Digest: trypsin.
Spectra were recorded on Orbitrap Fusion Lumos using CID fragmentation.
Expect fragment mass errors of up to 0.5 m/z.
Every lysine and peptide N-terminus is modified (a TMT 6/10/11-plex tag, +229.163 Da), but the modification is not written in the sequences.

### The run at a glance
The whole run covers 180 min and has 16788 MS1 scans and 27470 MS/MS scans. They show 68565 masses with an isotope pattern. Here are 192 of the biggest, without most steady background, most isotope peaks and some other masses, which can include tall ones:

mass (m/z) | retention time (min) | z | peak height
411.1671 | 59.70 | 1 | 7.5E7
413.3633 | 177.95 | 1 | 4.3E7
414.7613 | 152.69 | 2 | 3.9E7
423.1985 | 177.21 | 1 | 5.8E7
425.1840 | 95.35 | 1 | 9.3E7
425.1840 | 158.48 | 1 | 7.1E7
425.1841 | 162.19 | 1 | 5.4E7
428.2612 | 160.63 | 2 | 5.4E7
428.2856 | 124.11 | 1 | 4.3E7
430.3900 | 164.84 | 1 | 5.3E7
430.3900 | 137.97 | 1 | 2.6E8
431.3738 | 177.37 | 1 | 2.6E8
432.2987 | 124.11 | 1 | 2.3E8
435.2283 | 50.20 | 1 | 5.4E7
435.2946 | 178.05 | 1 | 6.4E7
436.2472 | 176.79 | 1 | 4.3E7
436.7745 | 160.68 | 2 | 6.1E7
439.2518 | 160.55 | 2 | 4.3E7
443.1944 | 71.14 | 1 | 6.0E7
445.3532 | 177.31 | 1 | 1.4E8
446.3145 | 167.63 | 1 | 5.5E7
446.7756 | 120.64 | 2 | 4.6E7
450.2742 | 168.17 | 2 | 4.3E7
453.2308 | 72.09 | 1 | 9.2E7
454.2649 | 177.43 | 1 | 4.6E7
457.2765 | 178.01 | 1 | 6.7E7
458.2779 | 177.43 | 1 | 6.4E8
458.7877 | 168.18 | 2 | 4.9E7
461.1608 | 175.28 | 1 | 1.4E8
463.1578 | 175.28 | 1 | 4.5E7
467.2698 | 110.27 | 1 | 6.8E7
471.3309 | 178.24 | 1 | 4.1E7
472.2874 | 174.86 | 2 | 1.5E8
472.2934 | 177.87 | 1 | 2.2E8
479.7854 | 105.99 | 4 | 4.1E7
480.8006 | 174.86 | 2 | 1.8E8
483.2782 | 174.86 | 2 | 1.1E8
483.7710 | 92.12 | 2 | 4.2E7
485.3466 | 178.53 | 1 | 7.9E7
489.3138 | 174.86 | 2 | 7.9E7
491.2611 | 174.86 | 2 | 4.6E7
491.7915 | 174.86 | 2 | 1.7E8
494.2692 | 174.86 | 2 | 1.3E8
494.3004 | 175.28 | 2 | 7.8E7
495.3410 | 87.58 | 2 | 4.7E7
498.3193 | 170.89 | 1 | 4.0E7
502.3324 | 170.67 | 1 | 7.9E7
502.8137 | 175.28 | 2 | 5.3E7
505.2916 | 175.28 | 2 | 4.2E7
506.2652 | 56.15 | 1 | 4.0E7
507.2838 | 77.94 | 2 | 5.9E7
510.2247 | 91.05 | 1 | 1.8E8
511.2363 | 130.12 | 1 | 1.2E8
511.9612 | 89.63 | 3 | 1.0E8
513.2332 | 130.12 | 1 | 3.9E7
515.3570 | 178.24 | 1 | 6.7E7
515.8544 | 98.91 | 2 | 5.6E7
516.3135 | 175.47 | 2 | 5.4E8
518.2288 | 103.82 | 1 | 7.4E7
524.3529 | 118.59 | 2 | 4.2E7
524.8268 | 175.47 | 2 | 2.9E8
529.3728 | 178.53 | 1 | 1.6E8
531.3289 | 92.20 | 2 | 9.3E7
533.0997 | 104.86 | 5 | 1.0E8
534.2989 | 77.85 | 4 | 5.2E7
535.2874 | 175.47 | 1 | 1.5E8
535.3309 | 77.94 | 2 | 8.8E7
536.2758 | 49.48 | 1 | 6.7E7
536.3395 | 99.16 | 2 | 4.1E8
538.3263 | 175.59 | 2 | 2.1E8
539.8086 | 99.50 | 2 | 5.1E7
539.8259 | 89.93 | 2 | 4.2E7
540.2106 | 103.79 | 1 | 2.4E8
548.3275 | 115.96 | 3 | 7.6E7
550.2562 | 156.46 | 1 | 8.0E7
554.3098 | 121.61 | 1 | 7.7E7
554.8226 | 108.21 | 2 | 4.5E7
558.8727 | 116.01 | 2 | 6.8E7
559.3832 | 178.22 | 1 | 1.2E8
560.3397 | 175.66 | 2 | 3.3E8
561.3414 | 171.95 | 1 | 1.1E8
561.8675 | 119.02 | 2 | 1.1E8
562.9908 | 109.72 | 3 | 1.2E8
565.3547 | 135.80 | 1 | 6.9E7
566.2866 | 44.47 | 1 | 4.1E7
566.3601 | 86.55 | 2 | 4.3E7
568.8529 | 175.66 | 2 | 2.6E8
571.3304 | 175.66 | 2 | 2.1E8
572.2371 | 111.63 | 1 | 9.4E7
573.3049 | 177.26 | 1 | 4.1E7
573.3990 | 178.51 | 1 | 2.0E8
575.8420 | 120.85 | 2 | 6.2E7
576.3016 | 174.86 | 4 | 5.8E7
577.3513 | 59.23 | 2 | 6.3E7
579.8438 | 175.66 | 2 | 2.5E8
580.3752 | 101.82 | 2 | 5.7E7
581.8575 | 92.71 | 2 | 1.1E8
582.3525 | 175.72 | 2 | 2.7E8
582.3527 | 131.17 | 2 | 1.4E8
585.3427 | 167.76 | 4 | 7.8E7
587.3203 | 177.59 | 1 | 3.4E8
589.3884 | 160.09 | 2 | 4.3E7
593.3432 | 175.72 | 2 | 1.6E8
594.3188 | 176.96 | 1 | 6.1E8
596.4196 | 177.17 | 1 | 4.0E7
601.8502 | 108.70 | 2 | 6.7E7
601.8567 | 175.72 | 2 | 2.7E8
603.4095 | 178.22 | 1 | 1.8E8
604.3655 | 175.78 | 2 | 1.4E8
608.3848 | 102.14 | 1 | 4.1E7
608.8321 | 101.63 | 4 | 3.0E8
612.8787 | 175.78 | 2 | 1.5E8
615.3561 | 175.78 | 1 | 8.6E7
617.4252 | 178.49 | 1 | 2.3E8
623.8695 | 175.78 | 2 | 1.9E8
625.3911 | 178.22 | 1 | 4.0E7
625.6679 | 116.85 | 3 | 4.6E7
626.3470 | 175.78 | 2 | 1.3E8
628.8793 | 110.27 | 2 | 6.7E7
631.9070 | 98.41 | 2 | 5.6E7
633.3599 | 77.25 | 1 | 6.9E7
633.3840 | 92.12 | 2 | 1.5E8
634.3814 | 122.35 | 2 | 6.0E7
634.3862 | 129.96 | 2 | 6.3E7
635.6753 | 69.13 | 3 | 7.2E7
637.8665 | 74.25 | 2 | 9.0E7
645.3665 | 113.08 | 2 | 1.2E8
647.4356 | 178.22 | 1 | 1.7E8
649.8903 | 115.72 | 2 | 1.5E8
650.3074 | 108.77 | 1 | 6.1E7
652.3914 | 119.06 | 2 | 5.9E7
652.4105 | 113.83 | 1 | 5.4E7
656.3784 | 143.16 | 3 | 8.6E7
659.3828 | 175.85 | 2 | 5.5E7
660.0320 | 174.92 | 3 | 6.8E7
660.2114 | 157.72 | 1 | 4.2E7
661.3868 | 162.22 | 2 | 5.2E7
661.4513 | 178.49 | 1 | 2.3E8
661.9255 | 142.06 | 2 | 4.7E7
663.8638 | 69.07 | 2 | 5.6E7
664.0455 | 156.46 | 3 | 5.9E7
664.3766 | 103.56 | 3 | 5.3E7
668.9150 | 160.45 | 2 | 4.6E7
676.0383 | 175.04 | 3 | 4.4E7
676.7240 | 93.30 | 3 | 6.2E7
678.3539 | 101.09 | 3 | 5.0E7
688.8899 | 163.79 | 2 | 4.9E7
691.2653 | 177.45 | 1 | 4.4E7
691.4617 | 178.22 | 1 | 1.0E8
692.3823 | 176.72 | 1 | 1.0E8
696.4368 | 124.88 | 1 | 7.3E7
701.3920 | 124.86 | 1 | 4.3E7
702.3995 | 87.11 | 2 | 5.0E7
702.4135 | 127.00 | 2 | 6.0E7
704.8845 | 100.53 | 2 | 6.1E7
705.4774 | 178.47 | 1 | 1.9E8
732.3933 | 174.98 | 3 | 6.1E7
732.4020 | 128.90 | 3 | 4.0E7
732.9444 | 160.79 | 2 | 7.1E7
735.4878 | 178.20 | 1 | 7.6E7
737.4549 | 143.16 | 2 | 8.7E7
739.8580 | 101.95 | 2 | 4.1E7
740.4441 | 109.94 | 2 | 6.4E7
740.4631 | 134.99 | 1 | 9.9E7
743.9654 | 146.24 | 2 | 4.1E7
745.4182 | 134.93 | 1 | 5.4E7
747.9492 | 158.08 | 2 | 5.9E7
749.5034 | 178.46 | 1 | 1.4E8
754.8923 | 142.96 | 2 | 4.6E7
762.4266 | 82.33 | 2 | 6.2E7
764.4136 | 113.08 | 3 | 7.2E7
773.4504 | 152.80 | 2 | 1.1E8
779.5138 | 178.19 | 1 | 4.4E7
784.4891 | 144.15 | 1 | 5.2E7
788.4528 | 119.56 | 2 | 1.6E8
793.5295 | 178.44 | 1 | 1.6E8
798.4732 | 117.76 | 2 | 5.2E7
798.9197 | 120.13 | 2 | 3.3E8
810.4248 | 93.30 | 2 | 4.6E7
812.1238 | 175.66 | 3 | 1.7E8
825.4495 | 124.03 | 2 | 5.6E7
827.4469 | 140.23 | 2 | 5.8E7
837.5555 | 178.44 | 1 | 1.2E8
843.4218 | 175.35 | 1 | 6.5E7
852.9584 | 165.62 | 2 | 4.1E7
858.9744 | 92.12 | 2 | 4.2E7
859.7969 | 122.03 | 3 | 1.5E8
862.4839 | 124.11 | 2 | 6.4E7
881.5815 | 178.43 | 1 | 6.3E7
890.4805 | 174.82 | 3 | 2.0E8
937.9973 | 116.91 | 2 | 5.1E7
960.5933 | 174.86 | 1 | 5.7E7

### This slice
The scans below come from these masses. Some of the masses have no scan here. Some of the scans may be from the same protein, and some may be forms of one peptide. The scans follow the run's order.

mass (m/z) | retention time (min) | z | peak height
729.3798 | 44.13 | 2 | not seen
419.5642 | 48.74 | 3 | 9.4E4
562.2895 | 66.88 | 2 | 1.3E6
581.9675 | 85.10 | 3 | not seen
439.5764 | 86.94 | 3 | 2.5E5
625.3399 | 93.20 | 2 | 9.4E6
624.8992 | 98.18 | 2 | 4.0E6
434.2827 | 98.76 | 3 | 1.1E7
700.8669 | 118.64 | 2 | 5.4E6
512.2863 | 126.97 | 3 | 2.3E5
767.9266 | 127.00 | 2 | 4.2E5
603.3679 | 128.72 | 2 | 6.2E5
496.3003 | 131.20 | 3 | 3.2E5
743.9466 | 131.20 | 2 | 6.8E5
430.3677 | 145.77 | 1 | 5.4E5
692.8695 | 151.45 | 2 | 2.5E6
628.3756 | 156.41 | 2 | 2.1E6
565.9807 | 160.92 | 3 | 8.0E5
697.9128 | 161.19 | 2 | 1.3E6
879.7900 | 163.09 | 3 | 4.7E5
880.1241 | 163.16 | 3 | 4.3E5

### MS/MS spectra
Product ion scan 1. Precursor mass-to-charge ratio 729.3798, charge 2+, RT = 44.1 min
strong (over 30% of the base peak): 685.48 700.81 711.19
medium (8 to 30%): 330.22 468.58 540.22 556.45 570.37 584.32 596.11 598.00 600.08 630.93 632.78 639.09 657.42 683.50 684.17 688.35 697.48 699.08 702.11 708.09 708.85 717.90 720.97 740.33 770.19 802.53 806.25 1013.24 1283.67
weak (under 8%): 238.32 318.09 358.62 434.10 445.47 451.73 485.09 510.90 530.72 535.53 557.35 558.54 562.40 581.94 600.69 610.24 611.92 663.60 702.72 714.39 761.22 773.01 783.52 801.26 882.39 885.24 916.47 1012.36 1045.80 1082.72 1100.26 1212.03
Sequences that fit:
- QSPDINQGVDR, probability 99%
Annotated peaks:
330.22 a1
445.47 b2
657.42 b4
688.35 y6
770.19 b5
783.52 y7-H2O
916.47 y8
1012.36 b7
1283.67 b10

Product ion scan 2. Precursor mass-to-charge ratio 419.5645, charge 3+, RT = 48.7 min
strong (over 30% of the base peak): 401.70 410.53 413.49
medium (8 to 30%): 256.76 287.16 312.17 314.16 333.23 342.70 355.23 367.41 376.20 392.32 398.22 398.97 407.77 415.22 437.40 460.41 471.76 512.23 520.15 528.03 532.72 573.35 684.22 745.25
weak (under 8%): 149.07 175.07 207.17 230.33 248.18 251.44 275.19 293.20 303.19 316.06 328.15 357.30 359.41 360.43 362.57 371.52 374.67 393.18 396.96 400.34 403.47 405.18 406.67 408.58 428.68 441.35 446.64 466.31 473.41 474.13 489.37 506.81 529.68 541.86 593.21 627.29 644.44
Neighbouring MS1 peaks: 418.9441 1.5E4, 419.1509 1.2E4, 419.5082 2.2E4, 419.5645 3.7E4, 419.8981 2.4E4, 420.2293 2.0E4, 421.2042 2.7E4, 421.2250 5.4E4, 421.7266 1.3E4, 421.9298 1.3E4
Sequences that fit:
- ETLGDVTHR, probability 99%
Annotated peaks:
175.07 y1
256.76 y4²⁺
312.17 y2
314.16 y5²⁺
342.70 y6²⁺
460.41 b2
512.23 y4
541.86 b8²⁺
573.35 b3
627.29 y5
684.22 y6
745.25 b5

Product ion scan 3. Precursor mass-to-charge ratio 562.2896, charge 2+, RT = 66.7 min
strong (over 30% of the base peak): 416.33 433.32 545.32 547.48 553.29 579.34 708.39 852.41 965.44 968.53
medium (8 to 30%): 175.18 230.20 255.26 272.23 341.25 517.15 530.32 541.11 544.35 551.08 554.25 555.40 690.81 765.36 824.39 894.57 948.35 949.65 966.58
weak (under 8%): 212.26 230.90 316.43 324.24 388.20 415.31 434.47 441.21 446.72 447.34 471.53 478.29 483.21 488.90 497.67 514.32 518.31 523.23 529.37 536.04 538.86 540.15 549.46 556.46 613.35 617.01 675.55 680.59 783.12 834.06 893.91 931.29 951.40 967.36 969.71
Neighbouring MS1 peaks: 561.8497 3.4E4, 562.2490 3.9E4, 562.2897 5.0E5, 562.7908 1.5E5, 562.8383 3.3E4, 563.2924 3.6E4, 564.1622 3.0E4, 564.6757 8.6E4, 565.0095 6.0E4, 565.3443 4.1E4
Sequences that fit:
- WEYGSPR, probability 98%
Annotated peaks:
175.18 y1
255.26 y2-NH3
272.23 y2
341.25 y3-H2O
416.33 b1 or y4
545.32 b2
553.29 prec-H2O²⁺
579.34 y5
708.39 y6 or b3
765.36 b4
852.41 b5
949.65 b6

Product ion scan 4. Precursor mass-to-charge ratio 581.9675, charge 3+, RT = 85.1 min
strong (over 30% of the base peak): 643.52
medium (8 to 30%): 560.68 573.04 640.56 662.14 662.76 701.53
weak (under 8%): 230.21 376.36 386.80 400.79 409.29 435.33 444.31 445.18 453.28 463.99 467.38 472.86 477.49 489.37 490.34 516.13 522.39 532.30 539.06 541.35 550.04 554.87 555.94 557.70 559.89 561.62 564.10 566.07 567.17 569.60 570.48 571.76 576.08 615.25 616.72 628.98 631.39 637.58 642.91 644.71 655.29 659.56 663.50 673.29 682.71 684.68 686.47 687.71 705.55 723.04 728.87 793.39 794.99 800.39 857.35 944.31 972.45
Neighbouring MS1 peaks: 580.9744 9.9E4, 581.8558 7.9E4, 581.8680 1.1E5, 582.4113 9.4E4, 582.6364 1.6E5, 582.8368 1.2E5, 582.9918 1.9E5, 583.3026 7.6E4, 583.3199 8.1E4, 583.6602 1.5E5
Sequences that fit:
- ATLGEVGN(deam)AEHM(ox)LR, probability 85%
- something unlisted, probability 15%
Annotated peaks:
386.80 y6²⁺
444.31 y7²⁺
472.86 y8²⁺
662.76 y12-H2O²⁺
701.53 b5 or y5
800.39 b6
944.31 y8

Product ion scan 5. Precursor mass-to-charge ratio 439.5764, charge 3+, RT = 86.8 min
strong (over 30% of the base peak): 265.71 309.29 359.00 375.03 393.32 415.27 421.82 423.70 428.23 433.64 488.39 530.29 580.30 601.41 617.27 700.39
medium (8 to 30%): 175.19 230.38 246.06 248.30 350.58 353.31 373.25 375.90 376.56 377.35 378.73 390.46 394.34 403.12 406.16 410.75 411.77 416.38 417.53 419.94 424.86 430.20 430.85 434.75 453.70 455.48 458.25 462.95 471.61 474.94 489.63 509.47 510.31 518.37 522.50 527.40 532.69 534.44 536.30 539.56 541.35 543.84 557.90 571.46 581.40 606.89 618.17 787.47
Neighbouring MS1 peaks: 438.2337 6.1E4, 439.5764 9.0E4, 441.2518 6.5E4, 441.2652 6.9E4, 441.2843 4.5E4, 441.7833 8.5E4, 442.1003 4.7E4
Sequences that fit:
- EELVSHFAR, probability 99%
Annotated peaks:
175.19 y1
246.06 y2
265.71 y4²⁺
309.29 y5²⁺
359.00 y6²⁺
393.32 y3
415.27 y7²⁺
433.64 prec-H2O³⁺
462.95 b6²⁺
488.39 b2
530.29 y4
536.30 b7²⁺
601.41 b3
617.27 y5
618.17 y5 M+1
700.39 b4
787.47 b5

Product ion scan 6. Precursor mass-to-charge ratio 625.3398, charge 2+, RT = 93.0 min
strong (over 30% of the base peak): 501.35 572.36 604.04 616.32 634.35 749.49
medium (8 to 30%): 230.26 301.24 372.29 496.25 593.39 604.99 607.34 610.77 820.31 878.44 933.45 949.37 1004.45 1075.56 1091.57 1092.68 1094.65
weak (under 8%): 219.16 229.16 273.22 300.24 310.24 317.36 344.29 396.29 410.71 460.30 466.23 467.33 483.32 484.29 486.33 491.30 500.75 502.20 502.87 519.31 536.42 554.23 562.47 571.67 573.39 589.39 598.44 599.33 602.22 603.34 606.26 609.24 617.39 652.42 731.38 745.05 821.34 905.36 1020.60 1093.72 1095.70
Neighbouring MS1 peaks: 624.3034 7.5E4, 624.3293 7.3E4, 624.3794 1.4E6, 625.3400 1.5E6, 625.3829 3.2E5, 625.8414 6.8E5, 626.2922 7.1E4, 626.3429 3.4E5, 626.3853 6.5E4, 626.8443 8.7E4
Sequences that fit:
- AAFDDAIAAR, probability 99%
Annotated peaks:
229.16 y2-NH3
273.22 a1
301.24 b1
344.29 a2
372.29 b2
483.32 y5-H2O
484.29 y5-NH3
491.30 a3
501.35 y5
502.20 y5 M+1
519.31 b3
606.26 a4
634.35 b4
749.49 b5
820.31 b6
821.34 b6 M+1
878.44 y8
933.45 b7
949.37 y9
1004.45 b8
1075.56 b9

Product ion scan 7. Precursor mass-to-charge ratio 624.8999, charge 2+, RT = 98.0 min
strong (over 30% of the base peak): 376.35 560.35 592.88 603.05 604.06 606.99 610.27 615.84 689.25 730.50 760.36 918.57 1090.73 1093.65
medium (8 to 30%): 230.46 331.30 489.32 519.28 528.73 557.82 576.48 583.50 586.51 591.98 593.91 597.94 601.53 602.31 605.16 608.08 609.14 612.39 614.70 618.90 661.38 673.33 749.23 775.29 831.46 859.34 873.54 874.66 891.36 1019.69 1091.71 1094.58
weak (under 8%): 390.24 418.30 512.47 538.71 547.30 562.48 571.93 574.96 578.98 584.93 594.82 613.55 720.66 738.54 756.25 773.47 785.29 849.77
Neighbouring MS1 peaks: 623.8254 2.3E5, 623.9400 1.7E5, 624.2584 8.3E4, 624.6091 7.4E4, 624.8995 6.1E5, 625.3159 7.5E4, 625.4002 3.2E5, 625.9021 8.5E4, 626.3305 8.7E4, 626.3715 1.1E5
Sequences that fit:
- TSTGLALK, probability 99%
Annotated peaks:
331.30 b1
376.35 y1
390.24 a2
418.30 b2
489.32 y2
519.28 b3
560.35 y3
615.84 prec-H2O²⁺
661.38 a5
673.33 y4
689.25 b5
730.50 y5
760.36 b6
831.46 y6
873.54 b7
874.66 b7 M+1
918.57 y7

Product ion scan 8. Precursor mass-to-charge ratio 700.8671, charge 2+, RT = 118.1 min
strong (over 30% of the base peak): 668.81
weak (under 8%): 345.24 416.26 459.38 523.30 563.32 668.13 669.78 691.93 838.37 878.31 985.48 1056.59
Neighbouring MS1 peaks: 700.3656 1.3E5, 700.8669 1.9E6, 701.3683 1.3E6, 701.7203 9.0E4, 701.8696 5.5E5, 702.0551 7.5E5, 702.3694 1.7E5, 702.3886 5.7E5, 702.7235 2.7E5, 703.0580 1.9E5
Sequences that fit:
- DAFWEM(ox)K, probability 90%
Annotated peaks:
345.24 b1
416.26 b2
523.30 y2
563.32 b3

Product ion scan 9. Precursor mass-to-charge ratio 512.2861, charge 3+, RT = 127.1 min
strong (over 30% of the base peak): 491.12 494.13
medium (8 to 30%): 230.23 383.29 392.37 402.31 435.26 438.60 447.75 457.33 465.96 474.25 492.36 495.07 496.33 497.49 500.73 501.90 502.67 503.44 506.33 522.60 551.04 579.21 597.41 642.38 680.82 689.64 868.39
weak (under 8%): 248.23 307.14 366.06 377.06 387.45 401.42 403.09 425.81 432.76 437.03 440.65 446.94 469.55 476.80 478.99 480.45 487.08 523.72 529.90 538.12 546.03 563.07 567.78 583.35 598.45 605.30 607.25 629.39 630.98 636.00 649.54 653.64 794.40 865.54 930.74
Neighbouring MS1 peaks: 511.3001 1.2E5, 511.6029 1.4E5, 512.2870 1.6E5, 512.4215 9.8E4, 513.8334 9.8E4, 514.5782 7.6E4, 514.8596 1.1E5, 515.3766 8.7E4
Sequences that fit:
- AGSALTAEIGLM(ox)R, probability 90%
Annotated peaks:
392.37 b7-H2O²⁺
401.42 b7²⁺
435.26 y3
465.96 b8²⁺
474.25 y4-H2O
506.33 prec-H2O³⁺
522.60 b9²⁺
546.03 y10²⁺
551.04 b10²⁺
605.30 y5
629.39 b5
680.82 b12²⁺

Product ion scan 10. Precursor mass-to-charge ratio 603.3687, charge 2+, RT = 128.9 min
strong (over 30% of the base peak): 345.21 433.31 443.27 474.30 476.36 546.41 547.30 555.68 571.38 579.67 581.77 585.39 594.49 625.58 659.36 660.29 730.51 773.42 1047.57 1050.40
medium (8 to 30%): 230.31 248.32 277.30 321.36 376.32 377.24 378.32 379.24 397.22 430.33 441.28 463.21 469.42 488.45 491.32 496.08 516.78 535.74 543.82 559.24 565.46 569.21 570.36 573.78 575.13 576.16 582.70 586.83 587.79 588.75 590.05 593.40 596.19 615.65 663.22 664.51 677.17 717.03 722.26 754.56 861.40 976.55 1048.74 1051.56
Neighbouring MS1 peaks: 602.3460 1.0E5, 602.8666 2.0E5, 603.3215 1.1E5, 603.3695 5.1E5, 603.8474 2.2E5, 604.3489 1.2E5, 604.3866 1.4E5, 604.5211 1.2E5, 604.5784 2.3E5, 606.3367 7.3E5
Sequences that fit:
- DMALLGK, probability 99%
Annotated peaks:
345.21 b1
376.32 y1
433.31 y2
476.36 b2
546.41 y3
594.49 prec-H2O²⁺
659.36 y4
660.29 b4
730.51 y5
773.42 b5

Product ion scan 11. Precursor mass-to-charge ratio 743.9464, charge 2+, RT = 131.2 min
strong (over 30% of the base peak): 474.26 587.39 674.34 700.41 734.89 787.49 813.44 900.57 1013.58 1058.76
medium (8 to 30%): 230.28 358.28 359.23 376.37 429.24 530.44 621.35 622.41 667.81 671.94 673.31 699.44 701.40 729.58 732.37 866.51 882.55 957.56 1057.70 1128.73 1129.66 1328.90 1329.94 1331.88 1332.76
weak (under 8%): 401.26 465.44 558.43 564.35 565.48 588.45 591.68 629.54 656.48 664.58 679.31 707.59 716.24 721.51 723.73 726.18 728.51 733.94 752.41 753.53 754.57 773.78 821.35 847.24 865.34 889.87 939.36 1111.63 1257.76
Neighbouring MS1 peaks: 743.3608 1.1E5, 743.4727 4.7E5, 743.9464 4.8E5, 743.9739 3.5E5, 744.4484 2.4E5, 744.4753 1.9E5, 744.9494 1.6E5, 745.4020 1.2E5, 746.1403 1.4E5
Sequences that fit:
- EDLLISGPGK, probability 99%
Annotated peaks:
358.28 y1-H2O
376.37 y1
474.26 b2
530.44 y3
587.39 y4 or b3
656.48 y5-H2O
674.34 y5
700.41 b4
701.40 b4 M+1
734.89 prec-H2O²⁺
787.49 y6
813.44 b5
882.55 b6-H2O or y7-H2O
900.57 y7
957.56 b7
1013.58 y8
1128.73 y9

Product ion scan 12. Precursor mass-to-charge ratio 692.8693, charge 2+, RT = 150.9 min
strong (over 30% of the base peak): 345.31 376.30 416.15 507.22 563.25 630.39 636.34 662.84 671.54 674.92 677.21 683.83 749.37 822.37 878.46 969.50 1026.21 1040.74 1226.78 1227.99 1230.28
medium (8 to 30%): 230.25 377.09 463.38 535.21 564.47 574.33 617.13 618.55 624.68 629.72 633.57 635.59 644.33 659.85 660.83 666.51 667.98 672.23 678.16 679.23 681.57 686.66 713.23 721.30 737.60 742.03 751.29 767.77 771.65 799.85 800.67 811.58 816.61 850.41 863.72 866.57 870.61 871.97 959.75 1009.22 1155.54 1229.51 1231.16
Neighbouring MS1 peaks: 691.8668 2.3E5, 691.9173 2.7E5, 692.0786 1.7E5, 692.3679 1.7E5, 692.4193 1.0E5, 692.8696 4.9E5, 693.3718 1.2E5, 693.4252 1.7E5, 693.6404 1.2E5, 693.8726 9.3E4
Relative to scan 8, the neutral mass is about 16.00 Da lighter. The peaks in common include scan 8's b1, b2 and b3. Moved by the same mass: that scan's y2 to 507.22.
Sequences that fit:
- DAFWEMK, probability 99%
Annotated peaks:
345.31 b1
376.30 y1
416.15 b2
507.22 y2
535.21 a3
563.25 b3
636.34 y3
683.83 prec-H2O²⁺
749.37 b4
822.37 y4
850.41 a5
878.46 b5
969.50 y5

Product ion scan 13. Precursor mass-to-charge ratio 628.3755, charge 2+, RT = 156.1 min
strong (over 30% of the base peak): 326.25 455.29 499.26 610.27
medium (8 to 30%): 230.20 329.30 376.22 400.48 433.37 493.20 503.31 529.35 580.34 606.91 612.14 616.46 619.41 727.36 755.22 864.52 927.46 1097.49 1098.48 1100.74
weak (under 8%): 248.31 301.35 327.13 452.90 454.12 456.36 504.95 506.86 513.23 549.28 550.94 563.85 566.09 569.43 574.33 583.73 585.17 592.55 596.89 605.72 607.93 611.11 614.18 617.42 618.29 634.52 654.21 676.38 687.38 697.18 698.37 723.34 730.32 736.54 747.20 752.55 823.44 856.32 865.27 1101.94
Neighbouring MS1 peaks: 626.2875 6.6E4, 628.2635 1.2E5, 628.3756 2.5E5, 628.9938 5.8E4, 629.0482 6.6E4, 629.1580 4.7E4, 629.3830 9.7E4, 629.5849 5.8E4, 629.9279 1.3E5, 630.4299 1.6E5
Sequences that fit:
- VAEFFGK, probability 99%
Annotated peaks:
301.35 a1
329.30 b1
376.22 y1
400.48 b2
433.37 y2
455.29 y6-H2O²⁺
529.35 b3
580.34 y3
619.41 prec-H2O²⁺
676.38 b4
727.36 y4
823.44 b5
927.46 y6

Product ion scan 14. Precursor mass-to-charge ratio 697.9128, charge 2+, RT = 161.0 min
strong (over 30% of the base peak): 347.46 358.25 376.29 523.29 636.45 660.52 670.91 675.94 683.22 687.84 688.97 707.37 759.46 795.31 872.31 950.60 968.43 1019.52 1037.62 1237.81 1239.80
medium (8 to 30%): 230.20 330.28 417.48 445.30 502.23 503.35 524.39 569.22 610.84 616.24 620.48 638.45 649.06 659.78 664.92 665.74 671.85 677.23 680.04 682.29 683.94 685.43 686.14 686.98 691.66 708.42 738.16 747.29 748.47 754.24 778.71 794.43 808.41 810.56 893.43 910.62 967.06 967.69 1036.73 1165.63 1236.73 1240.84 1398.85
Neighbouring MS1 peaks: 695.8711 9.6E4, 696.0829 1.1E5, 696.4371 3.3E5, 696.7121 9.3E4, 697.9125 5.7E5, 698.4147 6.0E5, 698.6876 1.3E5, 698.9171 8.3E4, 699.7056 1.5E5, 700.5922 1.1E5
Sequences that fit:
- QSGWALFK, probability 99%
Annotated peaks:
330.28 a1
358.25 b1
376.29 y1
445.30 b2
502.23 b3
523.29 y2
524.39 y2 M+1
636.45 y3
688.97 prec-H2O²⁺
707.37 y4
708.42 y4 M+1
759.46 b5
893.43 y5
950.60 y6
1019.52 b7
1037.62 y7

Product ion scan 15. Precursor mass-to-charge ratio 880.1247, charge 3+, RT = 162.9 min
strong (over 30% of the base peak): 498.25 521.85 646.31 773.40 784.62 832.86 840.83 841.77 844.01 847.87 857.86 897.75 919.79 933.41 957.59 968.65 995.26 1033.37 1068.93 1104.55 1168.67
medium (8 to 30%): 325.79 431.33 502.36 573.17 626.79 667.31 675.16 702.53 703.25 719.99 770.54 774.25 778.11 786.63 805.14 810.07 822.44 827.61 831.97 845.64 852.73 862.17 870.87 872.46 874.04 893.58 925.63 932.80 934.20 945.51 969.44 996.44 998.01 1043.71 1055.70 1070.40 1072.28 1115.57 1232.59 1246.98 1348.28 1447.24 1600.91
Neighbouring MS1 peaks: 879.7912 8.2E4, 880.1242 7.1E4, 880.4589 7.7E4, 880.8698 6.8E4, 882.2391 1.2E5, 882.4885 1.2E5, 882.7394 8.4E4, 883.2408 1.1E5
Sequences that fit:
- NADHAEQPVVN(deam)YLLAAEAAQQR, probability 65%
- N(deam)ADHAEQPVVNYLLAAEAAQQR, probability 10%
- NADHAEQPVVNYLLAAEAAQQR via the M+1 peak, probability 10%
- something unlisted, probability 15%
The extra dalton could be deamidation or an isotope peak.
Annotated peaks, taking the likeliest candidate:
431.33 y3
498.25 b7²⁺
502.36 y4 or a3
573.17 y5
667.31 b4
675.16 y12²⁺
703.25 b11²⁺
773.40 y7
774.25 y7 M+1
784.62 b12²⁺
822.44 y15²⁺
841.77 b13²⁺
874.04 prec-H2O³⁺
897.75 b14²⁺
933.41 b15²⁺
957.59 y9
968.65 b16²⁺
995.26 b7
996.44 b7 M+1
1033.37 b17²⁺
1068.93 b18²⁺
1070.40 y10
1104.55 b19²⁺
1168.67 b20²⁺
1232.59 b21²⁺

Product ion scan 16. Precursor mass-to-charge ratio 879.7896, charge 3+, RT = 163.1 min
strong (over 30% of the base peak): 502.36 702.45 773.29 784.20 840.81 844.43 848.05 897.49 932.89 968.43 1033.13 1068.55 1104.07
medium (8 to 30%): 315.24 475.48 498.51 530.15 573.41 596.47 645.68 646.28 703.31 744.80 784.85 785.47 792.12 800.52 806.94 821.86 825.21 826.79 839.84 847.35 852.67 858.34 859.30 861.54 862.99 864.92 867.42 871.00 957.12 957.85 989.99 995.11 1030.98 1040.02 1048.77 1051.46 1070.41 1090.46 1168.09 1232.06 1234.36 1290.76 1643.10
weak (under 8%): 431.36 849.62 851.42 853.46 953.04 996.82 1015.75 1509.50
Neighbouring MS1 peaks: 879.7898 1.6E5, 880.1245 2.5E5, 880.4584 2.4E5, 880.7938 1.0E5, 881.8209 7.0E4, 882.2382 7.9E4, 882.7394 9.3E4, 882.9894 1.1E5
Sequences that fit:
- NADHAEQPVVNYLLAAEAAQQR, probability 99%
Annotated peaks:
431.36 y3
498.51 b7²⁺
502.36 y4
530.15 b3
573.41 y5
596.47 b9²⁺
702.45 y6
703.31 y6 M+1
773.29 y7
784.20 b12²⁺
821.86 y15²⁺
840.81 b13²⁺
844.43 y8
849.62 b6-H2O
867.42 b6
897.49 b14²⁺
932.89 b15²⁺
968.43 b16²⁺
1033.13 b17²⁺
1068.55 b18²⁺
1070.41 y10
1104.07 b19²⁺
1168.09 b20²⁺
1232.06 b21²⁺
1290.76 b10
1643.10 y15

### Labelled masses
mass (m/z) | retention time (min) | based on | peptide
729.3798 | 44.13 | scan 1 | QSPDINQGVDR
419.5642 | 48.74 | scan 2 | ETLGDVTHR
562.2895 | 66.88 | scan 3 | WEYGSPR
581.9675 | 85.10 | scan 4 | ATLGEVGN(deam)AEHM(ox)LR
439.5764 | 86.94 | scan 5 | EELVSHFAR
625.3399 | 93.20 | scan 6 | AAFDDAIAAR
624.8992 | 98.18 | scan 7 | TSTGLALK
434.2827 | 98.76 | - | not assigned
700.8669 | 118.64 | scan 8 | DAFWEM(ox)K
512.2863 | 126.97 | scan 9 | AGSALTAEIGLM(ox)R
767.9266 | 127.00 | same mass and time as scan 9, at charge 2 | AGSALTAEIGLM(ox)R
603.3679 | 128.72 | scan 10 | DMALLGK
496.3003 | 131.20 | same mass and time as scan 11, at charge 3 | EDLLISGPGK
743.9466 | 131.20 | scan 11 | EDLLISGPGK
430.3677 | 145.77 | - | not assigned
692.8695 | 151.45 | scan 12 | DAFWEMK
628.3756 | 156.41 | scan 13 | VAEFFGK
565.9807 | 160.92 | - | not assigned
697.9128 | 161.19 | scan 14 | QSGWALFK
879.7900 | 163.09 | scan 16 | NADHAEQPVVNYLLAAEAAQQR
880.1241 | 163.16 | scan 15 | NADHAEQPVVN(deam)YLLAAEAAQQR (uncertain)